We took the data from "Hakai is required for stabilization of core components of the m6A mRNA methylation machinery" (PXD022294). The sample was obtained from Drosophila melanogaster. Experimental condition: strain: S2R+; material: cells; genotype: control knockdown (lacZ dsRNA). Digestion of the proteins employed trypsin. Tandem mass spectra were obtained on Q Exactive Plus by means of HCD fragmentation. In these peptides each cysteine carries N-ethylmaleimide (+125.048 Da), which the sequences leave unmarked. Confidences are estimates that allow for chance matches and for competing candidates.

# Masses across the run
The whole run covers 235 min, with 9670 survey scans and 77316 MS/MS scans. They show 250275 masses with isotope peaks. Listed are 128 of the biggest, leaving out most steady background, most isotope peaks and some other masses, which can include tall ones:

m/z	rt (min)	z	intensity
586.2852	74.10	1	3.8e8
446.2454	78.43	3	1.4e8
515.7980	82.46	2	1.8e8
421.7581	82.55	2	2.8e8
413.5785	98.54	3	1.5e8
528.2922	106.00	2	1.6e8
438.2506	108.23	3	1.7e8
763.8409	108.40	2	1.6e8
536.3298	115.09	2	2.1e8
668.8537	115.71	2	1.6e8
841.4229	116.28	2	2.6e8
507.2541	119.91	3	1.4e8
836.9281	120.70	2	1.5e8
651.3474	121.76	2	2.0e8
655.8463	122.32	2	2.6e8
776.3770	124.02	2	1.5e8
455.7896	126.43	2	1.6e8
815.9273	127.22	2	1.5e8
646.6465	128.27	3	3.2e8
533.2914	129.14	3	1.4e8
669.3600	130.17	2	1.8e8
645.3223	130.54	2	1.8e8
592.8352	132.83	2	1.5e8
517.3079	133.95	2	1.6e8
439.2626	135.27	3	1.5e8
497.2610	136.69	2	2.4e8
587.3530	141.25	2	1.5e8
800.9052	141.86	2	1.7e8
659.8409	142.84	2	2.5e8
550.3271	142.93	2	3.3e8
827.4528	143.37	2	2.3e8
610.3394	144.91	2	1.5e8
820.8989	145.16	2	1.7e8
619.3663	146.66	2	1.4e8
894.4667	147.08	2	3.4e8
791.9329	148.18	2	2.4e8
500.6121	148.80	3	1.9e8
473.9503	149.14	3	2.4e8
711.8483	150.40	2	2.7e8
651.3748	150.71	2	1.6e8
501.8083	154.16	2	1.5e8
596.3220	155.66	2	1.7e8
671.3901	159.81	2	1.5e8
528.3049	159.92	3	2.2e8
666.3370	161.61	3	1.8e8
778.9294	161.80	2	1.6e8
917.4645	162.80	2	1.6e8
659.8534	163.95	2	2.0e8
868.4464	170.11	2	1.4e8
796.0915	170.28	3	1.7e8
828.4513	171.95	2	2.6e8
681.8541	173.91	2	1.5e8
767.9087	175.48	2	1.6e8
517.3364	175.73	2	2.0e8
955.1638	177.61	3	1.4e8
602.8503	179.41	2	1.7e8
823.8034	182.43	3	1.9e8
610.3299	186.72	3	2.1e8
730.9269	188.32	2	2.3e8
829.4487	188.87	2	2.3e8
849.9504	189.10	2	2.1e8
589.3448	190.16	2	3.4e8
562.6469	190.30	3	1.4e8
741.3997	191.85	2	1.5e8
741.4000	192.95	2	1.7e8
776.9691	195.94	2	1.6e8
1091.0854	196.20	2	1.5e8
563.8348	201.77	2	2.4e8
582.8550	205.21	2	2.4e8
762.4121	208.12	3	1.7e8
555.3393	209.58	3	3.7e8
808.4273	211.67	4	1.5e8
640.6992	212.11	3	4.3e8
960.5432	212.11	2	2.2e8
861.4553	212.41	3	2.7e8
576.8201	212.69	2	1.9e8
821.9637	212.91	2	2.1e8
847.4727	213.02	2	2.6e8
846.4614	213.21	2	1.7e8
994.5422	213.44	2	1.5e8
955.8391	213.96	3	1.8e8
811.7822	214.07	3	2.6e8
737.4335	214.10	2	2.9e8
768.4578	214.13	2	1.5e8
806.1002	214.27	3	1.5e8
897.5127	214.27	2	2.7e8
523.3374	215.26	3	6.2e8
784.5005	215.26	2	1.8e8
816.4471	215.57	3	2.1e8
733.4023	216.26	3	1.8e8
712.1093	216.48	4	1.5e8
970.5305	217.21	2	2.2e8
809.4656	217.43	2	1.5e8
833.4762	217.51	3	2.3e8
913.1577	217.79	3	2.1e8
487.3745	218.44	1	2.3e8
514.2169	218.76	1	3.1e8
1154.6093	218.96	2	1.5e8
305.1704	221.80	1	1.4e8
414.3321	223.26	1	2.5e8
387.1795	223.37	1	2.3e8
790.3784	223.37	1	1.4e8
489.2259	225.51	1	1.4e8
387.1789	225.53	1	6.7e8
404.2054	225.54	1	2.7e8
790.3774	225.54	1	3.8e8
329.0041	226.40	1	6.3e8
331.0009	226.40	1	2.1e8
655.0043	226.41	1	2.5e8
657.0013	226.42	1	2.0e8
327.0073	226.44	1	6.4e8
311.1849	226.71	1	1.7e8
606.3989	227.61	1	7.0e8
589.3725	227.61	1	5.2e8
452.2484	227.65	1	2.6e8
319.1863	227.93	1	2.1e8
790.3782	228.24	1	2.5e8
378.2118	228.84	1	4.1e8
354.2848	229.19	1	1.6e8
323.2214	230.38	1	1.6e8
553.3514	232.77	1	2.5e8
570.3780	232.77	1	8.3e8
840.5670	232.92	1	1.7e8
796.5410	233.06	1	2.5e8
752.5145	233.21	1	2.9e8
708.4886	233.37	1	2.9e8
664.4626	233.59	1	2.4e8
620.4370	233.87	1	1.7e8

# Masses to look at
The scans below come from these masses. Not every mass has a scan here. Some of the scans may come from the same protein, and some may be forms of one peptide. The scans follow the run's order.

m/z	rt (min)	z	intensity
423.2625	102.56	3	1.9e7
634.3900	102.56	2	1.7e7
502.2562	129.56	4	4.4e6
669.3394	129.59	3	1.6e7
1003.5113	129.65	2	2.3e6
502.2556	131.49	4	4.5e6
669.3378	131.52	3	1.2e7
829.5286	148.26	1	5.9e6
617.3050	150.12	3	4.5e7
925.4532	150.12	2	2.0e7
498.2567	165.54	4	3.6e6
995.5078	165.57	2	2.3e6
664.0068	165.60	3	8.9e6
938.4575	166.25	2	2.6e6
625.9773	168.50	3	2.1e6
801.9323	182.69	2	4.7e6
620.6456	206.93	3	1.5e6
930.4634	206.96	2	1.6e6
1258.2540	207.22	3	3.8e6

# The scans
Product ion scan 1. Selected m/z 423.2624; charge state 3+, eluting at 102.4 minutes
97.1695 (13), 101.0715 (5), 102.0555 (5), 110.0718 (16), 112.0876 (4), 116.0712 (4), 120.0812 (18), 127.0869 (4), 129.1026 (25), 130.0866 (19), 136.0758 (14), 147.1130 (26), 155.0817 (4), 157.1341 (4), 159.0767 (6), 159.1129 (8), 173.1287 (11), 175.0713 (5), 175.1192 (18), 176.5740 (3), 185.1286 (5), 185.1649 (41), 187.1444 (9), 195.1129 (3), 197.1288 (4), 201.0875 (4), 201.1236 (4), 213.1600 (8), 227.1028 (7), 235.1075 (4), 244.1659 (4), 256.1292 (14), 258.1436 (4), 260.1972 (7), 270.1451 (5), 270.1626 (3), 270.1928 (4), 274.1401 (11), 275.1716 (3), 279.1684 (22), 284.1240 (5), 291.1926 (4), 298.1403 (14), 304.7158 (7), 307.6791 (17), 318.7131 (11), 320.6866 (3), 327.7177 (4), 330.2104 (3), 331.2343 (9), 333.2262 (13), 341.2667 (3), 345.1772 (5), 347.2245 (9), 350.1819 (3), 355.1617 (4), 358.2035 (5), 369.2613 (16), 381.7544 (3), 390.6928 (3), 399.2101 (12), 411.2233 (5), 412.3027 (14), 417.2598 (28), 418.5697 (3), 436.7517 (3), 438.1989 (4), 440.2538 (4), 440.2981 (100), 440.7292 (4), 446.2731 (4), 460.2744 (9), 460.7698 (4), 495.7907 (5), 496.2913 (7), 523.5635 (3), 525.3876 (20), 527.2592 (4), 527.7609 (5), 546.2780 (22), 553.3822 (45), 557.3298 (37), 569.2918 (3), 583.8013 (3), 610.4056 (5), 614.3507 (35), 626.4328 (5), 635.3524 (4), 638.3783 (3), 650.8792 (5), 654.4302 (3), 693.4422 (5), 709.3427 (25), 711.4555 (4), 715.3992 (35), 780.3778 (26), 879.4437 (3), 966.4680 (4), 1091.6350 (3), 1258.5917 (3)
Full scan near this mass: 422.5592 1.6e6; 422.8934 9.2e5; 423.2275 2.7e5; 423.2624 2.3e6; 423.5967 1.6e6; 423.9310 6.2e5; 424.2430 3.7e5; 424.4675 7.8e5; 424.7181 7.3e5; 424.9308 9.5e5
Top hit: RIVALTGPEALK (99%)
Protein: Alanine--tRNA ligase, cytoplasmic (AlaRS, Q9VLM8)
Explained peaks:
440.2981  b4
553.3822  b5
557.3298  y5
715.3992  y7
614.3507  y6
417.2598  precursor-H2O(3+)
147.1130  y1
129.1026  y1-H2O
279.1684  y5(2+)
525.3876  a5
130.0866  y1-NH3
307.6791  y6(2+)
369.2613  b3
256.1292  internal TGP
298.1403  internal PEA
412.3027  a4
318.7131  b6-H2O(2+)
331.2343  y3
347.2245  b7-H2O(2+)
460.2744  y4
260.1972  y2
227.1028  internal PE
159.0767  internal TG
693.4422  b7-H2O
185.1286  internal AL
102.0555  imm E
284.1240  internal GPE
495.7907  b10-H2O(2+)
626.4328  a6
411.2233  internal PEAL
358.2035  y7(2+)
112.0876  imm R-NH3
327.7177  b6(2+)
201.0875  internal EA
127.0869  b2-NH3(2+)
270.1928  b2
355.1617  internal GPEA
157.1341  internal AL-CO
155.0817  internal GP
711.4555  b7
654.4302  b6
341.2667  a3
270.1626  y5-H2O(2+)
Probably mixed in: VLSSVAYFSHR/3 at m/z 422.56, with y1 175.1192, b2 213.1600, y3 399.2101, y4 546.2780, y5 709.3427, y6 780.3778, y7 879.4437

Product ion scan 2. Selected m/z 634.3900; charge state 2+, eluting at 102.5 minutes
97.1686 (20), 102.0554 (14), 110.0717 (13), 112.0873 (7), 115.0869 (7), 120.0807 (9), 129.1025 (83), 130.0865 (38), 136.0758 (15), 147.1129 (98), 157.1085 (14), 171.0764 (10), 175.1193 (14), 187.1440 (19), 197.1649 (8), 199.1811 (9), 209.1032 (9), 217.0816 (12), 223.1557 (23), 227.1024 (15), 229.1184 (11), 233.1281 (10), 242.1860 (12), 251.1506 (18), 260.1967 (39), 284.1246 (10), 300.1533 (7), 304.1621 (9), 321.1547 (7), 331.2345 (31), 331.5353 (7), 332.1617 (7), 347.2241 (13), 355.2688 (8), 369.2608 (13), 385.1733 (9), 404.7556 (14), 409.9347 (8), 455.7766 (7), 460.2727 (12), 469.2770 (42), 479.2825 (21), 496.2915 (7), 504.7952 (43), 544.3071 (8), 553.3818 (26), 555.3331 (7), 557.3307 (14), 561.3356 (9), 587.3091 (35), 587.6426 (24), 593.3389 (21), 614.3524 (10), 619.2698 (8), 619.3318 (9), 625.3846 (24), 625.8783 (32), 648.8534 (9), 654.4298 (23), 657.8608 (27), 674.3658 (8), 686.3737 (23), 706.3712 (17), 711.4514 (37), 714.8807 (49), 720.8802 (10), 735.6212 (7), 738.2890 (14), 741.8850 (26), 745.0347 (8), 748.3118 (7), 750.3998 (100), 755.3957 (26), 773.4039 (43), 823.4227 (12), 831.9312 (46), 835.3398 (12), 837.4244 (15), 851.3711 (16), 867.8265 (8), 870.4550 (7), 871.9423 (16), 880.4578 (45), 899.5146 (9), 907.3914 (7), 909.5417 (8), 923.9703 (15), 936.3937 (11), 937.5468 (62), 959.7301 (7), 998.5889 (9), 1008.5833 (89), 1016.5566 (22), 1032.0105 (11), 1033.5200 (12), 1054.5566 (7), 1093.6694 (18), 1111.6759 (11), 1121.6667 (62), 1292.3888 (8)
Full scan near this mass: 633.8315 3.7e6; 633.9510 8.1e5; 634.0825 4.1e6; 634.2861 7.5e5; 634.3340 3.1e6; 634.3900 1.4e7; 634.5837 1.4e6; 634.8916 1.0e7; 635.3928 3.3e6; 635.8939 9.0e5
The same neutral mass as scan 1, in a different charge state and at about the same time. The peaks in common include that scan's b6, b7, y1, y2, y3, y4, y5 and y6.
Top hit: RIVALTGPEALK (99%)
Protein: Alanine--tRNA ligase, cytoplasmic (AlaRS, Q9VLM8)
Explained peaks:
147.1129  y1
1008.5833  b10
129.1025  y1-H2O
937.5468  b9
1121.6667  b11
504.7952  b10(2+)
469.2770  b9(2+)
260.1967  y2
130.0865  y1-NH3
711.4514  b7
625.8783  precursor-NH3(2+)
331.2345  y3
553.3818  b5
625.3846  precursor-H2O(2+)
654.4298  b6
1093.6694  y11-H2O
102.0554  imm E
557.3307  y5
404.7556  b8(2+)
347.2241  b7-H2O(2+)
369.2608  b3
460.2727  y4
242.1860  y2-H2O
1111.6759  y11
614.3524  y6
284.1246  internal GPE
561.3356  b11(2+)
385.1733  internal TGPE
899.5146  y9
998.5889  y10
112.0873  imm R-NH3

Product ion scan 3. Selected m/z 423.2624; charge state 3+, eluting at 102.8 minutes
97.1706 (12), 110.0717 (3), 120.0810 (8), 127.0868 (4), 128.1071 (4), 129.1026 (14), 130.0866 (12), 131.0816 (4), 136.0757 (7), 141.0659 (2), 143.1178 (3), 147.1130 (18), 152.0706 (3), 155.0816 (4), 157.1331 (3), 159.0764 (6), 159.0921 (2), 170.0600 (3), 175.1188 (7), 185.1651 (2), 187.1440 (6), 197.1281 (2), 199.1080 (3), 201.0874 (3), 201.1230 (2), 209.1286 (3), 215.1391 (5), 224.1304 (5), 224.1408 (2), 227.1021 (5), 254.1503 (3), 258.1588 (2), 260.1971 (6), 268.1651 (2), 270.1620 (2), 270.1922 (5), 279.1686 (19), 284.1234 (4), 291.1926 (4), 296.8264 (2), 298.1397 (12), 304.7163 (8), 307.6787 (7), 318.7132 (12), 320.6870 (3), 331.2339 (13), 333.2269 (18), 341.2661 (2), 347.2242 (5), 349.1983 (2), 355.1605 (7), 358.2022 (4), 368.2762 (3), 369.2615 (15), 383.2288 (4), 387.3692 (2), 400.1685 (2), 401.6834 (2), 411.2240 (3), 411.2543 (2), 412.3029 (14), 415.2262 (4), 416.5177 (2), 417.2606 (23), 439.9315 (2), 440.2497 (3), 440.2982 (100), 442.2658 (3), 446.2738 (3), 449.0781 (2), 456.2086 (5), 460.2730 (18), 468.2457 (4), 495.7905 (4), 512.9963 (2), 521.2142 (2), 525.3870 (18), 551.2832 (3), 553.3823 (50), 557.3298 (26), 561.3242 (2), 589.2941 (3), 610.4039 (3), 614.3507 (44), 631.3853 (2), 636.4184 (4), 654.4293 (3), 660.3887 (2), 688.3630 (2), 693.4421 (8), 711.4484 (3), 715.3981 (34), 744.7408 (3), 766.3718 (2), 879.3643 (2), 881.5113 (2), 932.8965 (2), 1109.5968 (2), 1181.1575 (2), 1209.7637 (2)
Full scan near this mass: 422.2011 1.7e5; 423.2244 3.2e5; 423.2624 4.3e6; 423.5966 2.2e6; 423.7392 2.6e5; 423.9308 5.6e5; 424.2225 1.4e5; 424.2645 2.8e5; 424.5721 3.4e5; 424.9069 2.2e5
The same precursor as scan 1 and at about the same time. The peaks in common include scan 1's y3, y4, y5, y5(2+), y6, y6(2+), y7 and y7(2+).
Top hit: RIVALTGPEALK (99%)
Protein: Alanine--tRNA ligase, cytoplasmic (AlaRS, Q9VLM8)
Explained peaks:
440.2982  b4
553.3823  b5
614.3507  y6
715.3981  y7
557.3298  y5
417.2606  precursor-H2O(3+)
279.1686  y5(2+)
460.2730  y4
525.3870  a5
147.1130  y1
369.2615  b3
129.1026  y1-H2O
412.3029  a4
331.2339  y3
298.1397  internal PEA
130.0866  y1-NH3
318.7132  b6-H2O(2+)
693.4421  b7-H2O
355.1605  internal GPEA
307.6787  y6(2+)
187.1440  internal LT-CO
260.1971  y2
159.0764  internal TG
347.2242  b7-H2O(2+)
227.1021  internal PE
270.1922  b2
215.1391  internal LT
358.2022  y7(2+)
127.0868  b2-NH3(2+)
284.1234  internal GPE
495.7905  b10-H2O(2+)
155.0816  internal GP
636.4184  b6-H2O
131.0816  internal TG-CO
201.0874  internal EA
654.4293  b6
711.4484  b7
199.1080  internal PE-CO
411.2240  internal PEAL
442.2658  y4-H2O
197.1281  internal LT-H2O
341.2661  a3
270.1620  y5-H2O(2+)
141.0659  internal TG-H2O
349.1983  y7-H2O(2+)
881.5113  y9-H2O

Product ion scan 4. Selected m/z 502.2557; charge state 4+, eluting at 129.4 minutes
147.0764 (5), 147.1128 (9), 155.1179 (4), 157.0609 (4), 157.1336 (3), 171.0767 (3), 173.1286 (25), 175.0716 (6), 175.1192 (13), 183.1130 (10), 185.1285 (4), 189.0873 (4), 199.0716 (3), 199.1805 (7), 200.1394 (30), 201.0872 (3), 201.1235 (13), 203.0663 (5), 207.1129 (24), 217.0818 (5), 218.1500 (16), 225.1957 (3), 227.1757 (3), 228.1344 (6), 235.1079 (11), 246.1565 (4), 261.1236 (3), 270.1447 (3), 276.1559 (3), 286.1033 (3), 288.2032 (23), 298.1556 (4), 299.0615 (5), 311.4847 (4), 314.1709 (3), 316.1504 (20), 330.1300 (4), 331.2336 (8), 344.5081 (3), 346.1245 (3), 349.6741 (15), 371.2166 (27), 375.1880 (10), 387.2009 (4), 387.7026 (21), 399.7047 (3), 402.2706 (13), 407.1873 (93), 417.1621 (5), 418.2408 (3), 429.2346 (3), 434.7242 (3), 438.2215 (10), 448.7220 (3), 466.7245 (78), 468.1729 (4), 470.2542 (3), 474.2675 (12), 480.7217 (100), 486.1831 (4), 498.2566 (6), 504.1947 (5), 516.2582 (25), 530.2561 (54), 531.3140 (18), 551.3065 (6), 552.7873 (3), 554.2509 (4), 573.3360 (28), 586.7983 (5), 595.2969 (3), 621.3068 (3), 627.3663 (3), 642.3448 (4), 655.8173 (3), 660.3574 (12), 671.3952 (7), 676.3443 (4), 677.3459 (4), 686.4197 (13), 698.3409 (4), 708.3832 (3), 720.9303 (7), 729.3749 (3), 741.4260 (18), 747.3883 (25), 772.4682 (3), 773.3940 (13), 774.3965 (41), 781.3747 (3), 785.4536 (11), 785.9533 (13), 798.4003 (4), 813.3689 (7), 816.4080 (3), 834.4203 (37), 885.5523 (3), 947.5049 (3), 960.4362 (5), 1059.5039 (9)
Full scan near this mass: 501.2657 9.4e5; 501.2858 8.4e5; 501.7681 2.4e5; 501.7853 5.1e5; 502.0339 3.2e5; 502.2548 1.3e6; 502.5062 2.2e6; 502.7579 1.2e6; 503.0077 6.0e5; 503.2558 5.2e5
Top hit: RSGHIM(ox)DFVISSEEAIAK (99%)
Protein: Alanine--tRNA ligase, cytoplasmic (AlaRS, Q9VLM8)
Explained peaks:
480.7217  b8(2+)
407.1873  b7(2+)
530.2561  b9(2+)
834.4203  y8
200.1394  y2-H2O
747.3883  y7
531.3140  y5
218.1500  y2
349.6741  b6(2+)
402.2706  y4
201.1235  y2-NH3
660.3574  y6
438.2215  b4
147.1128  y1
1059.5039  b9
331.2336  y3
813.3689  b7
551.3065  b5
175.0716  internal SS
217.0818  internal SE
960.4362  b8
417.1621  internal SEEA
586.7983  b10(2+)
147.0764  internal SS-CO
189.0873  internal SE-CO
330.1300  internal EEA
698.3409  b6
157.0609  internal SS-H2O
185.1285  internal AI
642.3448  y6-H2O
157.1336  internal AI-CO
621.3068  b11-H2O(2+)
314.1709  internal EAI
947.5049  y9
729.3749  y7-H2O
816.4080  y8-H2O
201.0872  internal EA
346.1245  internal SEE
276.1559  b5(2+)
199.0716  internal SE-H2O

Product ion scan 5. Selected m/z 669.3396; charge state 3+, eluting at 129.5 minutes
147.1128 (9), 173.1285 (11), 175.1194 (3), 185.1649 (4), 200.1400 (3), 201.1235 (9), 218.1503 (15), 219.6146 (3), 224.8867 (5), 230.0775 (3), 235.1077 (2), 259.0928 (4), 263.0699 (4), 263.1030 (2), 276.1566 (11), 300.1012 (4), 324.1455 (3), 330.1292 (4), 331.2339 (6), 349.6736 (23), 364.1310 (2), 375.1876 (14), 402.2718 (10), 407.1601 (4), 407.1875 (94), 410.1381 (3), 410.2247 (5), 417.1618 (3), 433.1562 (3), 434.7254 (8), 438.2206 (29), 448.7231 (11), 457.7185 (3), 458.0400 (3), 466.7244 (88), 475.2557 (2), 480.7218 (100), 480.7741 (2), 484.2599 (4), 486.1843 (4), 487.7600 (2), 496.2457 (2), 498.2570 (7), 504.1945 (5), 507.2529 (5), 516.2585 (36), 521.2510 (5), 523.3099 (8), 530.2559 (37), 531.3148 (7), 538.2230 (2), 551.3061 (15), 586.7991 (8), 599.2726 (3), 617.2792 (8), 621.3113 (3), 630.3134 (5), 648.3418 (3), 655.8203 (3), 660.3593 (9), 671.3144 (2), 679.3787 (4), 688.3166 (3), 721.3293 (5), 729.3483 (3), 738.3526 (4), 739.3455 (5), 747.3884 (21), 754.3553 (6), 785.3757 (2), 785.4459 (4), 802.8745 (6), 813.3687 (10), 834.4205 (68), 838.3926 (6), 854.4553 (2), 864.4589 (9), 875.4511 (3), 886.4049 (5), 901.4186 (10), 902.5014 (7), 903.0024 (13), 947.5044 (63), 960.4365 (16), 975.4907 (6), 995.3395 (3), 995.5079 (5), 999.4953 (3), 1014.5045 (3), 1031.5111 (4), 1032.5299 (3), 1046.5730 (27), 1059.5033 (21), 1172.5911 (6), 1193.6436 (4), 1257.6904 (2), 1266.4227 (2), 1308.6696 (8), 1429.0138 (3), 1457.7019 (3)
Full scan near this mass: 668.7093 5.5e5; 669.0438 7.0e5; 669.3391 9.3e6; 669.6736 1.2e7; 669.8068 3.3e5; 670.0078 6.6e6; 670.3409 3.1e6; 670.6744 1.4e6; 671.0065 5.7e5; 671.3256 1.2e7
Same neutral mass as scan 4, in a different charge state and at about the same time. Recurring here: scan 4's y2, y3, y4, y5, y6, y7, y8 and y9.
Top hit: RSGHIM(ox)DFVISSEEAIAK (99%)
Protein: Alanine--tRNA ligase, cytoplasmic (AlaRS, Q9VLM8)
Explained peaks:
480.7218  b8(2+)
407.1875  b7(2+)
834.4205  y8
947.5044  y9
530.2559  b9(2+)
438.2206  b4
1046.5730  y10
349.6736  b6(2+)
747.3884  y7
1059.5033  b9
960.4365  b8
551.3061  b5
218.1503  y2
276.1566  b5(2+)
813.3687  b7
402.2718  y4
147.1128  y1
660.3593  y6
201.1235  y2-NH3
586.7991  b10(2+)
523.3099  a5
1308.6696  y12
531.3148  y5
802.8745  b14(2+)
838.3926  b15(2+)
331.2339  y3
1172.5911  b10
630.3134  b11(2+)
995.5079  b9-CH4SO
521.2510  b9-H2O(2+)
410.2247  a4
738.3526  b13(2+)
1193.6436  y11
1031.5111  a9
263.0699  internal M(ox)D
259.0928  internal EE
330.1292  internal EEA
200.1400  y2-H2O
410.1381  internal M(ox)DF
729.3483  b13-H2O(2+)
417.1618  internal SEEA
219.6146  b4(2+)
621.3113  b11-H2O(2+)
433.1562  internal SSEE
235.1077  internal DF-CO
475.2557  internal DFVI
785.3757  a7
263.1030  internal DF

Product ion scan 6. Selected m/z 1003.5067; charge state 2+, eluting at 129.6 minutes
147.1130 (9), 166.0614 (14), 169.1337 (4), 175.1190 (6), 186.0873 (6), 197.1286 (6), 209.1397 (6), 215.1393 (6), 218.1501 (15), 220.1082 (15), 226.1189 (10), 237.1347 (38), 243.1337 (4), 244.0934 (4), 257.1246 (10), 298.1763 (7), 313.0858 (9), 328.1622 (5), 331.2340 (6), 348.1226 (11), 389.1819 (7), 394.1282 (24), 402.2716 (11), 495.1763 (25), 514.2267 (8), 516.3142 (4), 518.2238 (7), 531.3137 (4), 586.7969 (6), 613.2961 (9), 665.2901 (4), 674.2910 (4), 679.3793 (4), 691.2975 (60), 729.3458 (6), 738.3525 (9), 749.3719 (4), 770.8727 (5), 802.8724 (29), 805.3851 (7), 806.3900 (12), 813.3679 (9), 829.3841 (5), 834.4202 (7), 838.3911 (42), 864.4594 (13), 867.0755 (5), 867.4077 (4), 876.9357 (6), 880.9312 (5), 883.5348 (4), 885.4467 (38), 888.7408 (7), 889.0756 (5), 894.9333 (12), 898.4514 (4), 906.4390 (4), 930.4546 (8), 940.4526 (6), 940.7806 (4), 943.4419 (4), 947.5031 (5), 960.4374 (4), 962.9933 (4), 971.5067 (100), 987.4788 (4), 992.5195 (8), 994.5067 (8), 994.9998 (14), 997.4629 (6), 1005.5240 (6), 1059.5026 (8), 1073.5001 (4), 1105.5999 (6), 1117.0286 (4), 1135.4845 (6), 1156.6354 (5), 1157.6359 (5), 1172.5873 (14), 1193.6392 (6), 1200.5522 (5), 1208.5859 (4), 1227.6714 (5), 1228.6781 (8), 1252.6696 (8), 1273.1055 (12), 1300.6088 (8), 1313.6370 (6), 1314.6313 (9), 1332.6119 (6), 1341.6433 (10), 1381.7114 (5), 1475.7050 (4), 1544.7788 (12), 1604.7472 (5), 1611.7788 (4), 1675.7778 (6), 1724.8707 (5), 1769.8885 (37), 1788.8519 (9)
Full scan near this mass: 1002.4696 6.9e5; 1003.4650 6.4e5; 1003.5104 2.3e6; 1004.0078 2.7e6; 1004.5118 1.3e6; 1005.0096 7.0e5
Same neutral mass as scan 5, at another charge and at about the same time. The peaks in common include scan 5's y1, y2, y3, y4, y5, y8, y9 and y11.
Top hit: RSGHIM(ox)DFVISSEEAIAK (99%)
Protein: Alanine--tRNA ligase, cytoplasmic (AlaRS, Q9VLM8)
Explained peaks:
971.5067  precursor-CH4SO(2+)
838.3911  b15(2+)
802.8724  b14(2+)
218.1501  y2
1172.5873  b10
994.9998  precursor-NH3(2+)
894.9333  b16(2+)
402.2716  y4
813.3679  b7
738.3525  b13(2+)
1788.8519  b16
147.1130  y1
930.4546  b17(2+)
1059.5026  b9
994.5067  precursor-H2O(2+)
834.4202  y8
729.3458  b13-H2O(2+)
331.2340  y3
1193.6392  y11
1675.7778  b15
586.7969  b10(2+)
829.3841  b15-H2O(2+)
1604.7472  b14
947.5031  y9
1724.8707  b16-CH4SO
531.3137  y5
1611.7788  b15-CH4SO
749.3719  b7-CH4SO
1475.7050  b13
960.4374  b8

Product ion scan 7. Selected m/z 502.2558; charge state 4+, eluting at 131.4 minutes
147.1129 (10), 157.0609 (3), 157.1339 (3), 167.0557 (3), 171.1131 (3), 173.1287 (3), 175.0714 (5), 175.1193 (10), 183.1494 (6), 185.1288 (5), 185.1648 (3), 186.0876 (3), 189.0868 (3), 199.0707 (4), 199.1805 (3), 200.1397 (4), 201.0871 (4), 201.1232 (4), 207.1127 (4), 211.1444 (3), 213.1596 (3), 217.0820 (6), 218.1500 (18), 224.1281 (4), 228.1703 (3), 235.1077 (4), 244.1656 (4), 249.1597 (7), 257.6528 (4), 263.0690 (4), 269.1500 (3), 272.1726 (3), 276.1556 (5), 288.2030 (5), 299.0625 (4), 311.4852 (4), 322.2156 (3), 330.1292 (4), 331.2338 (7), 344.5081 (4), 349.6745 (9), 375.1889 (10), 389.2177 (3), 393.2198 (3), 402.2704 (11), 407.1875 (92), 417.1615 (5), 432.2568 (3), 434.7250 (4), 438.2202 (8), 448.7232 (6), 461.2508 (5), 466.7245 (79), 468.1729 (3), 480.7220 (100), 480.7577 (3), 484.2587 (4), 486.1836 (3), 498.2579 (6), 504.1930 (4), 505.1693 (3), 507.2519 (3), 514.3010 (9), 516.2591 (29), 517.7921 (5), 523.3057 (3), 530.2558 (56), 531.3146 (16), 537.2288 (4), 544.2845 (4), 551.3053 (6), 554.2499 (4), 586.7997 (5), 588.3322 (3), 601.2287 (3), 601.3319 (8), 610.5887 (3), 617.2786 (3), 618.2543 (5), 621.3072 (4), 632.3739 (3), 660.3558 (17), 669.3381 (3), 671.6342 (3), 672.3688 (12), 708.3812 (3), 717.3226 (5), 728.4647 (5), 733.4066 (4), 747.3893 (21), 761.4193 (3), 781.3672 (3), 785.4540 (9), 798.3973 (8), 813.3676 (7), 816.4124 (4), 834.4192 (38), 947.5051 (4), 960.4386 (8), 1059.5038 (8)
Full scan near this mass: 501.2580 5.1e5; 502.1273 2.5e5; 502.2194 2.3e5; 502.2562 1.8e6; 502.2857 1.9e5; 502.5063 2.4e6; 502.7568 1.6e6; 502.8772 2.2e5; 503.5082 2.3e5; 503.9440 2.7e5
The same precursor as scan 4, but 2 min later. Recurring here: scan 4's y2, y3, y4, y5, y6, y7, y8 and y9.
Top hit: RSGHIM(ox)DFVISSEEAIAK (99%)
Protein: Alanine--tRNA ligase, cytoplasmic (AlaRS, Q9VLM8)
Explained peaks:
480.7220  b8(2+)
407.1875  b7(2+)
530.2558  b9(2+)
834.4192  y8
747.3893  y7
218.1500  y2
660.3558  y6
531.3146  y5
402.2704  y4
147.1129  y1
349.6745  b6(2+)
960.4386  b8
438.2202  b4
1059.5038  b9
331.2338  y3
813.3676  b7
551.3053  b5
217.0820  internal SE
417.1615  internal SEEA
185.1288  internal AI
586.7997  b10(2+)
276.1556  b5(2+)
175.0714  internal SS
621.3072  b11-H2O(2+)
816.4124  y8-H2O
201.1232  y2-NH3
263.0690  internal M(ox)D
199.0707  internal SE-H2O
947.5051  y9
200.1397  y2-H2O
330.1292  internal EEA
201.0871  internal EA
185.1648  internal VI-CO
189.0868  internal SE-CO
213.1596  internal VI
157.0609  internal SS-H2O
669.3381  precursor(3+)
157.1339  internal AI-CO

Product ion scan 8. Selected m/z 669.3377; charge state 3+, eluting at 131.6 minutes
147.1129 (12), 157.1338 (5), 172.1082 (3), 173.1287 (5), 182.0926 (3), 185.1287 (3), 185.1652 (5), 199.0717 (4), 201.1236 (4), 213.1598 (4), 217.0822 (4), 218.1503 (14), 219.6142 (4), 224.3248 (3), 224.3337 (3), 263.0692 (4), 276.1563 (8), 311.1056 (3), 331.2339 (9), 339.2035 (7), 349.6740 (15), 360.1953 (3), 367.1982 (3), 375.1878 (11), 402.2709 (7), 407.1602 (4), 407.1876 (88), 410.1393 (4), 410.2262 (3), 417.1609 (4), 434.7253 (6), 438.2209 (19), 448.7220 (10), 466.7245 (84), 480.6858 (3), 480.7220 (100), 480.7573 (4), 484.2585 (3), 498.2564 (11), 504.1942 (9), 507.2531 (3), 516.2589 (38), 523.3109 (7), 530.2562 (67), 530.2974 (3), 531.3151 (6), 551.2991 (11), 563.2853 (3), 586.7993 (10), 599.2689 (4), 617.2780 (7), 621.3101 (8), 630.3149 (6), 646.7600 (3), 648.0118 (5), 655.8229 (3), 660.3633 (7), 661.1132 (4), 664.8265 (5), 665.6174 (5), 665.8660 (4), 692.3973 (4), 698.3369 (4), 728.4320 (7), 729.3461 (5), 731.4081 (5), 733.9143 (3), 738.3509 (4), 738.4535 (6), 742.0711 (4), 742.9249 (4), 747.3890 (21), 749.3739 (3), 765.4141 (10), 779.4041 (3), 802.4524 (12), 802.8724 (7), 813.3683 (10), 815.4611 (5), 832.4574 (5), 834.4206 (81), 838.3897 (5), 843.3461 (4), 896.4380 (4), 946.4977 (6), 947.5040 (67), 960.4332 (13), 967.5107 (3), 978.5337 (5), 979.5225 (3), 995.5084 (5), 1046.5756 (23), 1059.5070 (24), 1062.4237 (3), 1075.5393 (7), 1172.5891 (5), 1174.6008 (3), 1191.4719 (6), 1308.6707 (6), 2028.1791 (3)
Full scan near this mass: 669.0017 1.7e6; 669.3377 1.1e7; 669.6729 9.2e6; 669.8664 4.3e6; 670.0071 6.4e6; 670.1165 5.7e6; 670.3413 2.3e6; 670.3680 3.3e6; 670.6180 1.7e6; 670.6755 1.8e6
The same neutral mass as scan 4, in a different charge state, but 2 min later. Recurring here: that scan's y2, y3, y4, y5, y6, y7, y8 and y9.
Top hit: RSGHIM(ox)DFVISSEEAIAK (99%)
Protein: Alanine--tRNA ligase, cytoplasmic (AlaRS, Q9VLM8)
Explained peaks:
480.7220  b8(2+)
407.1876  b7(2+)
834.4206  y8
947.5040  y9
530.2562  b9(2+)
1059.5070  b9
1046.5756  y10
747.3890  y7
438.2209  b4
349.6740  b6(2+)
218.1503  y2
960.4332  b8
147.1129  y1
586.7993  b10(2+)
813.3683  b7
331.2339  y3
621.3101  b11-H2O(2+)
276.1563  b5(2+)
402.2709  y4
660.3633  y6
802.8724  b14(2+)
1308.6707  y12
531.3151  y5
630.3149  b11(2+)
1172.5891  b10
157.1338  internal AI-CO
664.8265  b12-H2O(2+)
185.1652  internal VI-CO
838.3897  b15(2+)
729.3461  b13-H2O(2+)
995.5084  b9-CH4SO
263.0692  internal M(ox)D
219.6142  b4(2+)
213.1598  internal VI
201.1236  y2-NH3
199.0717  internal SE-H2O
417.1609  internal SEEA
217.0822  internal SE
896.4380  b8-CH4SO
410.1393  internal M(ox)DF
738.3509  b13(2+)
698.3369  b6
749.3739  b7-CH4SO
185.1287  internal AI
410.2262  a4
Probably mixed in: QAAIAGQLRPLPGQTVENTADELRK/4 at m/z 669.87, with y6 731.4081, y7 832.4574, y8 946.4977, y9 1075.5393, y10 1174.6008

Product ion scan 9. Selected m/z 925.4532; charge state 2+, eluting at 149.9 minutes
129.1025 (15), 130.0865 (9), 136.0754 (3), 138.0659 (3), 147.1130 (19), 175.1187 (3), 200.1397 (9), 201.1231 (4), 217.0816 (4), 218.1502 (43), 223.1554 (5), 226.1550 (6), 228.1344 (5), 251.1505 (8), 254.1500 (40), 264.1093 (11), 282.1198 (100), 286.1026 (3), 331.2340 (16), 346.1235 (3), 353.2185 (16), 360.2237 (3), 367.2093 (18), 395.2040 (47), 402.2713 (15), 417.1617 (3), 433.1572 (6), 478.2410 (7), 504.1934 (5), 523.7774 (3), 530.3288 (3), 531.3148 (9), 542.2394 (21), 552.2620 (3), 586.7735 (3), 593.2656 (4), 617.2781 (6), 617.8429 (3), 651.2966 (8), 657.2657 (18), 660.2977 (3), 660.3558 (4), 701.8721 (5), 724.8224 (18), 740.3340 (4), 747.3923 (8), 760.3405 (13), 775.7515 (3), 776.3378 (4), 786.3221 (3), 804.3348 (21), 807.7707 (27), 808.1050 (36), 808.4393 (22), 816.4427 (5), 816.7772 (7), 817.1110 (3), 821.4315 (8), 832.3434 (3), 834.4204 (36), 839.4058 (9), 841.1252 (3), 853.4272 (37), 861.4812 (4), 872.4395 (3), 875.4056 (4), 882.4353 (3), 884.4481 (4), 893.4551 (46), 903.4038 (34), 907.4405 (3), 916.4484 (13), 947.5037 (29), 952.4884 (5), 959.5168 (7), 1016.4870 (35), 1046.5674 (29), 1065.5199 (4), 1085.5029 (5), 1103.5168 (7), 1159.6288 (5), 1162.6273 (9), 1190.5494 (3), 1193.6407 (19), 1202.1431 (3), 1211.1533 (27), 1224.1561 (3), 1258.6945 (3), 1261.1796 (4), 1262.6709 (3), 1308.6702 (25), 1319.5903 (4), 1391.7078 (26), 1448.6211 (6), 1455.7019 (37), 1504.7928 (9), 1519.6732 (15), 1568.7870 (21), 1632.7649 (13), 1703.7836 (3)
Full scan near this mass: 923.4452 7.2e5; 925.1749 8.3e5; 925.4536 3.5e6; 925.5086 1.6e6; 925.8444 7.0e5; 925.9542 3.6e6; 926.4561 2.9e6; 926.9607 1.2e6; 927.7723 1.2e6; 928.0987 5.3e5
Compared with scan 8, the neutral mass is about 156.10 Da lighter. The peaks in common include scan 8's y4, y5, y6, y7, y8, y9, y10 and y12. Shifted by that mass: scan 8's b4 to 282.1198 (b3 here), b6 to 542.2394 (b5 here), b7 to 657.2657 (b6 here), b8 to 804.3348 (b7 here), b9 to 903.4038 (b8 here).
Top hit: SGHIM(ox)DFVISSEEAIAK (99%)
Protein: Alanine--tRNA ligase, cytoplasmic (AlaRS, Q9VLM8)
Explained peaks:
282.1198  b3
395.2040  b4
893.4551  precursor-CH4SO(2+)
218.1502  y2
1455.7019  y13
853.4272  y15(2+)
834.4204  y8
1016.4870  b9
903.4038  b8
1046.5674  y10
947.5037  y9
1391.7078  y13-CH4SO
1308.6702  y12
542.2394  b5
804.3348  b7
1568.7870  y14
147.1130  y1
1193.6407  y11
367.2093  a4
657.2657  b6
724.8224  b13(2+)
331.2340  y3
402.2713  y4
129.1025  y1-H2O
1519.6732  b14
760.3405  b14(2+)
916.4484  precursor-H2O(2+)
1632.7649  b15
264.1093  b3-H2O
130.0865  y1-NH3
1504.7928  y14-CH4SO
531.3148  y5
839.4058  b8-CH4SO
200.1397  y2-H2O
747.3923  y7
821.4315  y15-CH4SO(2+)
651.2966  b12-H2O(2+)
251.1505  internal HI
478.2410  b5-CH4SO
1103.5168  b10
433.1572  internal SSEE
952.4884  b9-CH4SO
223.1554  internal HI-CO
1085.5029  b10-H2O
875.4056  a8
740.3340  b7-CH4SO
201.1231  y2-NH3
593.2656  b6-CH4SO
660.3558  y6
776.3378  a7
1319.5903  b12
217.0816  internal SE
1703.7836  b16
786.3221  b7-H2O
660.2977  b12(2+)
586.7735  b11-H2O(2+)
552.2620  b10(2+)
346.1235  internal SEE
1190.5494  b11
417.1617  internal SEEA

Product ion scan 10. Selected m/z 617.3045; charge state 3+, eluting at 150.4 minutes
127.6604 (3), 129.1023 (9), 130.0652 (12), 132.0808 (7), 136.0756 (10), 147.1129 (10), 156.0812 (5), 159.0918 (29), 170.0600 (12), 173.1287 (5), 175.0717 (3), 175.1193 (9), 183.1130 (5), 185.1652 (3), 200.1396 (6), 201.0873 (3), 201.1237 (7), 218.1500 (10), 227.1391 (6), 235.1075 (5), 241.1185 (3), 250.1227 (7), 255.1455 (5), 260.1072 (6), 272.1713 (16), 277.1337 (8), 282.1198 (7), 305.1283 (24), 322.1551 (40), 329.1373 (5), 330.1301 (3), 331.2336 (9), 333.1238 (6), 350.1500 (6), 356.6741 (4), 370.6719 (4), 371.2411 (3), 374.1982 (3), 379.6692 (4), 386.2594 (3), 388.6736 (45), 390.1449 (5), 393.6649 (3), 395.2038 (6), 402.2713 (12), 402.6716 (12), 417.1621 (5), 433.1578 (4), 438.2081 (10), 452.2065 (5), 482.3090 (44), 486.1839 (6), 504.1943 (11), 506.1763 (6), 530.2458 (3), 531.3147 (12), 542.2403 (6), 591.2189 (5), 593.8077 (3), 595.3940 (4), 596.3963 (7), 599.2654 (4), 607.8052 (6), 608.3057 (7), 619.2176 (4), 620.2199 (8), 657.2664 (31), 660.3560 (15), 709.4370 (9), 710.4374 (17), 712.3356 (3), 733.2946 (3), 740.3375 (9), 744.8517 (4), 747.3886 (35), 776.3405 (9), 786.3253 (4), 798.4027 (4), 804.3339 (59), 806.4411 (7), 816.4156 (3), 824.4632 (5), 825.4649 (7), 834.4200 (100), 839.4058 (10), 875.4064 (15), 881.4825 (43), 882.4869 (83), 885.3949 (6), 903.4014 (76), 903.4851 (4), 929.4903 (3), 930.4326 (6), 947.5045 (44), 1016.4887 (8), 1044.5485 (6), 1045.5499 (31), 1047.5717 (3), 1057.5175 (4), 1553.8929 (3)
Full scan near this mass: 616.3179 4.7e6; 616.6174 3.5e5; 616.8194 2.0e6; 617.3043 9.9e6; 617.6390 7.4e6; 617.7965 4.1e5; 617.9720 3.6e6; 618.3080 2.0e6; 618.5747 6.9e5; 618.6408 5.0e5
The same neutral mass as scan 9, at another charge and at about the same time. The peaks in common include that scan's y2, y3, y4, y5, y6, y7, y8 and y9.
Top hit: SGHIM(ox)DFVISSEEAIAK (99%)
Protein: Alanine--tRNA ligase, cytoplasmic (AlaRS, Q9VLM8)
Explained peaks:
834.4200  y8
903.4014  b8
804.3339  b7
947.5045  y9
747.3886  y7
657.2664  b6
875.4064  a8
660.3560  y6
402.6716  b7(2+)
402.2713  y4
531.3147  y5
147.1129  y1
218.1500  y2
839.4058  b8-CH4SO
129.1023  y1-H2O
776.3405  a7
331.2336  y3
740.3375  b7-CH4SO
1016.4887  b9
282.1198  b3
201.1237  y2-NH3
200.1396  y2-H2O
542.2403  b5
885.3949  b8-H2O
395.2038  b4
417.1621  internal SEEA
452.2065  b8(2+)
329.1373  b6(2+)
433.1578  internal SSEE
786.3253  b7-H2O
816.4156  y8-H2O
330.1301  internal EEA
374.1982  y7(2+)
929.4903  y9-H2O
393.6649  b7-H2O(2+)
Probably mixed in: WYGDNLPLPR/2 at m/z 615.82, with y1 175.1193, y2 272.1713, b2 350.1500, y4 482.3090, y5 595.3940, y6 709.4370, y7 824.4632, y8 881.4825, y9 1044.5485

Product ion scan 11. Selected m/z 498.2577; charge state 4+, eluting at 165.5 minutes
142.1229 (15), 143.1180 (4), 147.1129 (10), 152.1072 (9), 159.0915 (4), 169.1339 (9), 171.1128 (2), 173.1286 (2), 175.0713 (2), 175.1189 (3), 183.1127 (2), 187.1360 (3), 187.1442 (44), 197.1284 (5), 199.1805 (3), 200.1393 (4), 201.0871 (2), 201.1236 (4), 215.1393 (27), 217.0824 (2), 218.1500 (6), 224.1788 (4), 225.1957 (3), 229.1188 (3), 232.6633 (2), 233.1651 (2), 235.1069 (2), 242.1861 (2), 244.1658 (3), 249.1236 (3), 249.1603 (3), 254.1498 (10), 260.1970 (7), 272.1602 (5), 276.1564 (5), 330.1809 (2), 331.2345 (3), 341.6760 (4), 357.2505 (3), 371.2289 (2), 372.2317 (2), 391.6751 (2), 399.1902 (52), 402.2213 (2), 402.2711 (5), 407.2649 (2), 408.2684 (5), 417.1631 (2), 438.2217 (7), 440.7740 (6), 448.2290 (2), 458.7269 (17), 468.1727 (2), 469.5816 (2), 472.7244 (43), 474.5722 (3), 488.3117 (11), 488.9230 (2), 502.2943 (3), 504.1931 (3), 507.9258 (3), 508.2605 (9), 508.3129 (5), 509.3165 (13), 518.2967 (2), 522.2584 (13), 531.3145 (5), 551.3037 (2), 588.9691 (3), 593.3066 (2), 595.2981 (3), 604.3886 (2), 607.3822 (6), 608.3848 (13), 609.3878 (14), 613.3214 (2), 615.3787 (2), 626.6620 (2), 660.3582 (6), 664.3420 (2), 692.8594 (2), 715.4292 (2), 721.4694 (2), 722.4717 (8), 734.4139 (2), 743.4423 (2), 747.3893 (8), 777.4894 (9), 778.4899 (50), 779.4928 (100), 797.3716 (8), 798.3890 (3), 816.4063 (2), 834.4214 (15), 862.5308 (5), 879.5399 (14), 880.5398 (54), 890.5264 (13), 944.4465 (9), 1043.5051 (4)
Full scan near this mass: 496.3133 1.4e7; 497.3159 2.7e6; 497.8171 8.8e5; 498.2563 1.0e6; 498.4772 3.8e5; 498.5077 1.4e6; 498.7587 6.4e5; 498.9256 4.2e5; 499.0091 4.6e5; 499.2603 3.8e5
Compared with scan 8, this peptide measures about 15.99 Da lighter. Shared peaks include scan 8's y1, y2, y3, y4, y5, y6, y7 and y8. Moved by the same mass, divided by the ion's charge: scan 8's b6(2+) to 341.6760, b7 to 797.3716, b7(2+) to 399.1902, b8 to 944.4465, b8(2+) to 472.7244.
Top hit: RSGHIMDFVISSEEAIAK (99%)
Protein: Alanine--tRNA ligase, cytoplasmic (AlaRS, Q9VLM8)
Explained peaks:
399.1902  b7(2+)
472.7244  b8(2+)
834.4214  y8
522.2584  b9(2+)
147.1129  y1
944.4465  b8
747.3893  y7
797.3716  b7
438.2217  b4
660.3582  y6
218.1500  y2
531.3145  y5
402.2711  y4
276.1564  b5(2+)
1043.5051  b9
201.1236  y2-NH3
341.6760  b6(2+)
200.1393  y2-H2O
331.2345  y3
551.3037  b5
664.3420  b6-H2O
816.4063  y8-H2O
417.1631  internal SEEA

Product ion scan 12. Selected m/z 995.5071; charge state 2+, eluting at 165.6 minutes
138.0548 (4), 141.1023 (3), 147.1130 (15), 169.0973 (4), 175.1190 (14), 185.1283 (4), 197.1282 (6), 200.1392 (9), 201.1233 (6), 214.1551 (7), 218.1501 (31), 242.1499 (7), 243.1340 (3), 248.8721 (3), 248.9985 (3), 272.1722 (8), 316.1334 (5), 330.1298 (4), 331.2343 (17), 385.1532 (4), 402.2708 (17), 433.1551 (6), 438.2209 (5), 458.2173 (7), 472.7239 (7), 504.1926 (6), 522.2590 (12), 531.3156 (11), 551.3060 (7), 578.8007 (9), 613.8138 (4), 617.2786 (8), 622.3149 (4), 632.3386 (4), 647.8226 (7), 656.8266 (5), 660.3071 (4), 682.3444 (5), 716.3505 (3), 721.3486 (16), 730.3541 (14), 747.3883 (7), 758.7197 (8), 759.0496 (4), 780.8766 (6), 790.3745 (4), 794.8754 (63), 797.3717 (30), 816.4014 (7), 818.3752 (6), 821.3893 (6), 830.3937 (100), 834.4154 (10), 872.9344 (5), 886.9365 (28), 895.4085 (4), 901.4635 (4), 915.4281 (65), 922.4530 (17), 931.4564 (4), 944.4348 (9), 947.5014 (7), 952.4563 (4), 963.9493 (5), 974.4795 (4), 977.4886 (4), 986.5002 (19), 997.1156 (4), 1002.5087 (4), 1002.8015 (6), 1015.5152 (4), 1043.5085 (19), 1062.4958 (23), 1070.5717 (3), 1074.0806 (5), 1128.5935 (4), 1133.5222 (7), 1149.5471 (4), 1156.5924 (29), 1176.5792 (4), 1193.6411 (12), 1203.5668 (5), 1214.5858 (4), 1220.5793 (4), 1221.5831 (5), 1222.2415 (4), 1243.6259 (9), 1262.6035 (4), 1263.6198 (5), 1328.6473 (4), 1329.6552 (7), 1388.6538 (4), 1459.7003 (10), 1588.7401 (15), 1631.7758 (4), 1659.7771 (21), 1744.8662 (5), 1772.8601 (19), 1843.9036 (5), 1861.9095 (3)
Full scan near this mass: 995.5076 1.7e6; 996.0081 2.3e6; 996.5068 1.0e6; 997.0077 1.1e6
The same neutral mass as scan 11, at another charge and at about the same time. Recurring here: that scan's b9(2+), y1, y2, y3, y4, y5, y7 and y8.
Top hit: RSGHIMDFVISSEEAIAK (99%)
Protein: Alanine--tRNA ligase, cytoplasmic (AlaRS, Q9VLM8)
Explained peaks:
830.3937  b15(2+)
794.8754  b14(2+)
218.1501  y2
797.3717  b7
1156.5924  b10
886.9365  b16(2+)
1659.7771  b15
1772.8601  b16
986.5002  precursor-H2O(2+)
1043.5085  b9
331.2343  y3
402.2708  y4
922.4530  b17(2+)
721.3486  b13-H2O(2+)
147.1130  y1
1588.7401  b14
730.3541  b13(2+)
1193.6411  y11
522.2590  b9(2+)
531.3156  y5
1459.7003  b13
834.4154  y8
578.8007  b10(2+)
200.1392  y2-H2O
944.4348  b8
1243.6259  b11
551.3060  b5
947.5014  y9
747.3883  y7
821.3893  b15-H2O(2+)
433.1551  internal SSEE
201.1233  y2-NH3
1744.8662  a16
656.8266  b12-H2O(2+)
438.2209  b4
1843.9036  b17
682.3444  b6
1631.7758  a15
330.1298  internal EEA
1128.5935  a10
1015.5152  a9
185.1283  internal AI
622.3149  b11(2+)

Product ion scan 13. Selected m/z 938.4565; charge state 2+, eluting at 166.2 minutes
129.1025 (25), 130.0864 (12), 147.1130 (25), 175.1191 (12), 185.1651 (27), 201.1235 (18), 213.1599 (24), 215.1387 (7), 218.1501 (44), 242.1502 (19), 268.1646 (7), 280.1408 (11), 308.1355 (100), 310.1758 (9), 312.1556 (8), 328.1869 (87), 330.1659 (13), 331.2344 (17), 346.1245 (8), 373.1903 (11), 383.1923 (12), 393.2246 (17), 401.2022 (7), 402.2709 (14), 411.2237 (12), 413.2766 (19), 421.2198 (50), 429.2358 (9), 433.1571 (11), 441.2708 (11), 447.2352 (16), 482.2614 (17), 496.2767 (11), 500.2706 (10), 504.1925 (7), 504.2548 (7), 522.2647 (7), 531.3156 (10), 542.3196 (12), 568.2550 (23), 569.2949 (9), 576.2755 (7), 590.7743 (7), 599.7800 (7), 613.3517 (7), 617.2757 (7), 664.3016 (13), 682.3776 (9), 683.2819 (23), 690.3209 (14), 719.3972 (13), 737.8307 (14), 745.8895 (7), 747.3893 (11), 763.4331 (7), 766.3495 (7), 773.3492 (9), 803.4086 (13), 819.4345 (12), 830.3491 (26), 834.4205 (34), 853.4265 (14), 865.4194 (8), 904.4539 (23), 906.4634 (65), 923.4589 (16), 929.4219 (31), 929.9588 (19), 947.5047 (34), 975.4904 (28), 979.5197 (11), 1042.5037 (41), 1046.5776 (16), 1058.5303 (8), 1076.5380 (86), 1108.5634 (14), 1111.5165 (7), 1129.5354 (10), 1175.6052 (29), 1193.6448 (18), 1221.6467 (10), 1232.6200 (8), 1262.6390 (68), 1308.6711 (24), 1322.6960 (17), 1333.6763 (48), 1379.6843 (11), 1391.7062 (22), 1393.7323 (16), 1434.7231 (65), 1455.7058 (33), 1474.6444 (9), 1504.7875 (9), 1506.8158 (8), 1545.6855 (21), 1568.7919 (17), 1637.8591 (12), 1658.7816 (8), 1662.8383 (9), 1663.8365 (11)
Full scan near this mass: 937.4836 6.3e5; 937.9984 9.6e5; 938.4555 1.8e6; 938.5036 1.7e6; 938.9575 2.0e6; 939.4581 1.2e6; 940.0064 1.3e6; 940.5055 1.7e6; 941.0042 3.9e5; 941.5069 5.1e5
Against scan 9, the neutral mass is about 26.01 Da heavier. Recurring here: scan 9's y8, y9, y10, y11, y12, y13, y14 and y15(2+). Moved by the same mass: that scan's b3 to 308.1355, b4 to 421.2198, b5 to 568.2550, b6 to 683.2819, b7 to 830.3491.
Top hit: (+26)-SGHIM(ox)DFVISSEEAIAK (75%)
Protein: Alanine--tRNA ligase, cytoplasmic (AlaRS, Q9VLM8), if the peptide is right
Explained peaks:
308.1355  b3
906.4634  precursor-CH4SO(2+)
421.2198  b4
218.1501  y2
1042.5037  b9
834.4205  y8
947.5047  y9
1455.7058  y13
929.4219  b8
185.1651  internal VI-CO
830.3491  b7
129.1025  y1-H2O
147.1130  y1
1308.6711  y12
213.1599  internal VI
683.2819  b6
568.2550  b5
1391.7062  y13-CH4SO
1545.6855  b14
201.1235  y2-NH3
1193.6448  y11
331.2344  y3
393.2246  a4
1568.7919  y14
1046.5776  y10
402.2709  y4
737.8307  b13(2+)
853.4265  y15(2+)
664.3016  b12-H2O(2+)
130.0864  y1-NH3
433.1571  internal SSEE
747.3893  y7
280.1408  a3
1129.5354  b10
531.3156  y5
1504.7875  y14-CH4SO
773.3492  b14(2+)
1474.6444  b13
865.4194  b8-CH4SO
1658.7816  b15
346.1245  internal SEE
504.2548  b5-CH4SO
1111.5165  b10-H2O
599.7800  b11-H2O(2+)
766.3495  b7-CH4SO

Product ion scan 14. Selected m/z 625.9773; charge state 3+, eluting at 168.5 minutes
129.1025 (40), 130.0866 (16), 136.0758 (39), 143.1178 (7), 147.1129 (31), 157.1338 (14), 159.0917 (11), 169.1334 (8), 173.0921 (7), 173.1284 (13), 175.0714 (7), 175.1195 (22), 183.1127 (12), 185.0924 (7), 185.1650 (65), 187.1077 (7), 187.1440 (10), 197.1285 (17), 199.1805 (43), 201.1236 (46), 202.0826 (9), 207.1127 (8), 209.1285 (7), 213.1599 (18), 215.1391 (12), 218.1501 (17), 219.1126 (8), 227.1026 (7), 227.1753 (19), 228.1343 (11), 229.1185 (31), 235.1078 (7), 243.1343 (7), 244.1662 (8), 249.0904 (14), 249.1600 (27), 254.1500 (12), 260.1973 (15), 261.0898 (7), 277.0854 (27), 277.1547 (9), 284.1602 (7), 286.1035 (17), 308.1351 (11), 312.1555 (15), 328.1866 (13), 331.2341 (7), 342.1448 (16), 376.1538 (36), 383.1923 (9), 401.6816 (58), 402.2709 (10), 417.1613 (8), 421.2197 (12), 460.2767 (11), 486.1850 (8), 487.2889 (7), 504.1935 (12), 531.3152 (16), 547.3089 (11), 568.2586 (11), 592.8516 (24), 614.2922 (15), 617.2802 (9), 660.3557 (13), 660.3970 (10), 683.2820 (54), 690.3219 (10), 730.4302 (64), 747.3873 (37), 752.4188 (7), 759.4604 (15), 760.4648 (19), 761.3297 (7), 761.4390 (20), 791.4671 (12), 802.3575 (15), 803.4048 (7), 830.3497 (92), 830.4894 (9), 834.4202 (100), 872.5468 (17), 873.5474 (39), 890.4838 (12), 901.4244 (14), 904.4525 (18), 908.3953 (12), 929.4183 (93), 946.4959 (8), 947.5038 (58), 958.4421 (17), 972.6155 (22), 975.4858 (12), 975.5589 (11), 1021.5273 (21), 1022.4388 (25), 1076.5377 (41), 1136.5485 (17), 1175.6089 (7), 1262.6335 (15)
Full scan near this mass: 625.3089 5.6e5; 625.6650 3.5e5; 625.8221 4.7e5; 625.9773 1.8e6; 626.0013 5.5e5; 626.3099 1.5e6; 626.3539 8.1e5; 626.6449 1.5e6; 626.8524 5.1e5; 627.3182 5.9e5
Compared with scan 9, the neutral mass is about 26.02 Da heavier. Shared peaks include that scan's y2, y3, y4, y5, y6, y7, y8 and y9. Shifted by that mass: scan 9's b3 to 308.1351, b4 to 421.2197, b5 to 568.2586, b6 to 683.2820, b7 to 830.3497.
Top hit: (+26)-SGHIM(ox)DFVISSEEAIAK (75%)
Protein: Alanine--tRNA ligase, cytoplasmic (AlaRS, Q9VLM8), if the peptide is right
Explained peaks:
834.4202  y8
929.4183  b8
830.3497  b7
947.5038  y9
683.2820  b6
201.1236  y2-NH3
129.1025  y1-H2O
747.3873  y7
376.1538  internal IM(ox)D
147.1129  y1
218.1501  y2
531.3152  y5
342.1448  b6(2+)
130.0866  y1-NH3
802.3575  a7
901.4244  a8
660.3557  y6
421.2197  b4
568.2586  b5
308.1351  b3
402.2709  y4
417.1613  internal SEEA
331.2341  y3

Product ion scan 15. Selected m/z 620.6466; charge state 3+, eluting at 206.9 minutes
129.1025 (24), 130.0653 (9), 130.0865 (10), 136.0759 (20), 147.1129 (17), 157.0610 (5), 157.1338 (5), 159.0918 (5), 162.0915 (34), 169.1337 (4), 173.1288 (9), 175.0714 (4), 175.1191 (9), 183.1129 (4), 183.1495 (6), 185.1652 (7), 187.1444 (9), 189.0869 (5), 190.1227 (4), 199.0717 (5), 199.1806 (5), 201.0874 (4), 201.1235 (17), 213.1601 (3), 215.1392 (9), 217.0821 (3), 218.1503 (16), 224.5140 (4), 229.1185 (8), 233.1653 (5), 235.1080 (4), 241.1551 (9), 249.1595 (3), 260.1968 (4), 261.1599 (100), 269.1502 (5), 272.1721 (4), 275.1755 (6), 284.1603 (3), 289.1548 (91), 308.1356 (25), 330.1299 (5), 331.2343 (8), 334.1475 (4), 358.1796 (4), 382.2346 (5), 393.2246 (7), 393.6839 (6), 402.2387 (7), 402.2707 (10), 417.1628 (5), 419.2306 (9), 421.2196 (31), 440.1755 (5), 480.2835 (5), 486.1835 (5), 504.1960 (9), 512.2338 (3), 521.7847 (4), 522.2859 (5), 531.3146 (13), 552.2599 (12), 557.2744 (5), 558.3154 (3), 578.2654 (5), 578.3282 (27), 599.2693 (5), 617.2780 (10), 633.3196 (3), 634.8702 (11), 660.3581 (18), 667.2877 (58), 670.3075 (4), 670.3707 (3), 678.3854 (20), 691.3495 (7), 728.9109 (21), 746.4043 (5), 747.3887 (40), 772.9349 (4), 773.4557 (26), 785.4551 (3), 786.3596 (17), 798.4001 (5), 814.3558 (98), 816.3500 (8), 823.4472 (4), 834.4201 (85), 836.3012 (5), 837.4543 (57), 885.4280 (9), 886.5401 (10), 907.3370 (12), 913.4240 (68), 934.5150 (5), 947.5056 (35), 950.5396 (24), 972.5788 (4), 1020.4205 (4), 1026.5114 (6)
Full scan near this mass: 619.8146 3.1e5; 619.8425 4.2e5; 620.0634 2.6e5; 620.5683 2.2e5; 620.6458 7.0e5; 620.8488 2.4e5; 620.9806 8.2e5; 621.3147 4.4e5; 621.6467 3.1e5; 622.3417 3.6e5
Compared with scan 9, this peptide measures about 10.03 Da heavier. The peaks in common include scan 9's y2, y3, y4, y5, y6, y7, y8 and y9. Moved by the same mass: scan 9's b5 to 552.2599, b6 to 667.2877, b7 to 814.3558, b8 to 913.4240, b9 to 1026.5114.
Top hit: (+26)-SGHIMDFVISSEEAIAK (85%)
Protein: Alanine--tRNA ligase, cytoplasmic (AlaRS, Q9VLM8)
Explained peaks:
814.3558  b7
834.4201  y8
913.4240  b8
667.2877  b6
747.3887  y7
947.5056  y9
421.2196  b4
308.1356  b3
129.1025  y1-H2O
660.3581  y6
786.3596  a7
201.1235  y2-NH3
147.1129  y1
218.1503  y2
531.3146  y5
552.2599  b5
130.0865  y1-NH3
402.2707  y4
885.4280  a8
331.2343  y3
185.1652  internal VI-CO
393.2246  a4
1026.5114  b9
417.1628  internal SEEA
157.0610  internal SS-H2O
330.1299  internal EEA
199.0717  internal SE-H2O
189.0869  internal SE-CO
557.2744  b10(2+)
175.0714  internal SS
334.1475  b6(2+)
201.0874  internal EA
213.1601  internal VI
217.0821  internal SE

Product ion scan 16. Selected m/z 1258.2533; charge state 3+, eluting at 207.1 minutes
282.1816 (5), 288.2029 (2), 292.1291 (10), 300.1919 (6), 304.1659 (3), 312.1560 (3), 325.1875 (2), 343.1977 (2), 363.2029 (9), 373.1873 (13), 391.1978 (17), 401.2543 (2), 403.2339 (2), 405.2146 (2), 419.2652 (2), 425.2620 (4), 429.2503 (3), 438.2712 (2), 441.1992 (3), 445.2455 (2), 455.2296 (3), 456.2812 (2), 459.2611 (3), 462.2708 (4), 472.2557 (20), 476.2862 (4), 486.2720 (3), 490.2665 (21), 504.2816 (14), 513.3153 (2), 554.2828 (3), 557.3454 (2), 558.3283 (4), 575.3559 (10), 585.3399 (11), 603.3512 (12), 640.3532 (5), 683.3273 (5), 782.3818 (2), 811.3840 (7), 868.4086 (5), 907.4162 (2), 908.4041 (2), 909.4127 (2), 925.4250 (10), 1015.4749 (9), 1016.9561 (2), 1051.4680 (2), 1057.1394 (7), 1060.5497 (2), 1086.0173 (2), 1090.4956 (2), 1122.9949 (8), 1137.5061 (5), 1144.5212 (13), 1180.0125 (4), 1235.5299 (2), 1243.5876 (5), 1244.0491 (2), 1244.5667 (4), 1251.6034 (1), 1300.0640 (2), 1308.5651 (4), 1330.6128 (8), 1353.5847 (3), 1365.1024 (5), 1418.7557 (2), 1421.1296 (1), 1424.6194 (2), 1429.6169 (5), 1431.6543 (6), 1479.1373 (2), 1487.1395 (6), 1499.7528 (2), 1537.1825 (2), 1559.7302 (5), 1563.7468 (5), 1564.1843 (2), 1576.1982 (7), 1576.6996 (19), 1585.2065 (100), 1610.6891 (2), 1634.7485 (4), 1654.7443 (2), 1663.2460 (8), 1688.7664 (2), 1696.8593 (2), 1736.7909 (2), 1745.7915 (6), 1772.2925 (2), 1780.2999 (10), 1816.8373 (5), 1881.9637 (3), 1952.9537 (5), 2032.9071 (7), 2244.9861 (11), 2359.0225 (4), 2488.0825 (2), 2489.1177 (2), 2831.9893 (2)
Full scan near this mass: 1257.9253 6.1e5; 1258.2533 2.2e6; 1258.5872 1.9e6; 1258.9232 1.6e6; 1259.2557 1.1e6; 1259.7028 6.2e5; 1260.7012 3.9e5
Top hit: VISFGVPVDELEQNPDSEAGEQTSVEFCGGTHLR as its M+1 isotope (99%)
Protein: Alanine--tRNA ligase, cytoplasmic (AlaRS, Q9VLM8)
Explained peaks:
1585.2065  y28(2+)
1576.6996  y28-NH3(2+)
391.1978  internal SFGV
504.2816  b5
1144.5212  y9
603.3512  b6
2244.9861  y20
585.3399  b6-H2O
292.1291  internal SFG
575.3559  a6
1780.2999  y32(2+)
1015.4749  y8
1122.9949  y20(2+)
1663.2460  y30(2+)
1330.6128  y11
1576.1982  y28-H2O(2+)
2032.9071  y18
1431.6543  y12
1745.7915  y15
300.1919  b3
1487.1395  y26(2+)
1243.5876  y10
868.4086  y7
1365.1024  y24(2+)
1559.7302  y13
640.3532  y6
1429.6169  y25(2+)
282.1816  b3-H2O
683.3273  internal PVDELE
1816.8373  y16
1634.7485  y29(2+)
2359.0225  y21
476.2862  a5
425.2620  y3
1180.0125  y21(2+)
1308.5651  y23(2+)
486.2720  b5-H2O
441.1992  internal PVDE
554.2828  internal PVDEL
429.2503  b4-H2O
304.1659  internal FGV
312.1560  internal PVD
288.2029  y2
1736.7909  y31(2+)
1244.0491  y22(2+)
1235.5299  y22-NH3(2+)
1016.9561  y18(2+)
1688.7664  y14
1654.7443  y30-NH3(2+)
1300.0640  y23-NH3(2+)
405.2146  internal ISFG
1421.1296  y25-NH3(2+)

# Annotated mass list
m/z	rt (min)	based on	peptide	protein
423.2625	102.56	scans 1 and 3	RIVALTGPEALK	AlaRS
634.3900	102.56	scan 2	RIVALTGPEALK	AlaRS
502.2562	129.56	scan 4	RSGHIM(ox)DFVISSEEAIAK	AlaRS
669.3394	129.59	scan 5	RSGHIM(ox)DFVISSEEAIAK	AlaRS
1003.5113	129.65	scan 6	RSGHIM(ox)DFVISSEEAIAK	AlaRS
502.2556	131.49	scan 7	RSGHIM(ox)DFVISSEEAIAK	AlaRS
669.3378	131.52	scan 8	RSGHIM(ox)DFVISSEEAIAK	AlaRS
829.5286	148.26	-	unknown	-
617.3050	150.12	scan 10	SGHIM(ox)DFVISSEEAIAK	AlaRS
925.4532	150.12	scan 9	SGHIM(ox)DFVISSEEAIAK	AlaRS
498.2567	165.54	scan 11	RSGHIMDFVISSEEAIAK	AlaRS
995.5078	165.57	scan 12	RSGHIMDFVISSEEAIAK	AlaRS
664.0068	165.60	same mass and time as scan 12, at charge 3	RSGHIMDFVISSEEAIAK	AlaRS
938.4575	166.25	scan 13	(+26)-SGHIM(ox)DFVISSEEAIAK (uncertain)	AlaRS, if the peptide is right
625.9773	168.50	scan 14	(+26)-SGHIM(ox)DFVISSEEAIAK (uncertain)	AlaRS, if the peptide is right
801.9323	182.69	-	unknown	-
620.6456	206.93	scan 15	(+26)-SGHIMDFVISSEEAIAK	AlaRS
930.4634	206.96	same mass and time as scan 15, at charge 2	(+26)-SGHIMDFVISSEEAIAK	AlaRS
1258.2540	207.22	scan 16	VISFGVPVDELEQNPDSEAGEQTSVEFCGGTHLR as its M+1 isotope	AlaRS

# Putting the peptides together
- Scans 1, 2, 3, 4, 5, 6, 7, 8, 9, 10, 11, 12, 15 and 16: 4 peptides of Alanine--tRNA ligase, cytoplasmic (AlaRS, Q9VLM8). These scans cover residues 696-747 and 751-762 of its 966 residues. Scans 13 and 14 may belong here too.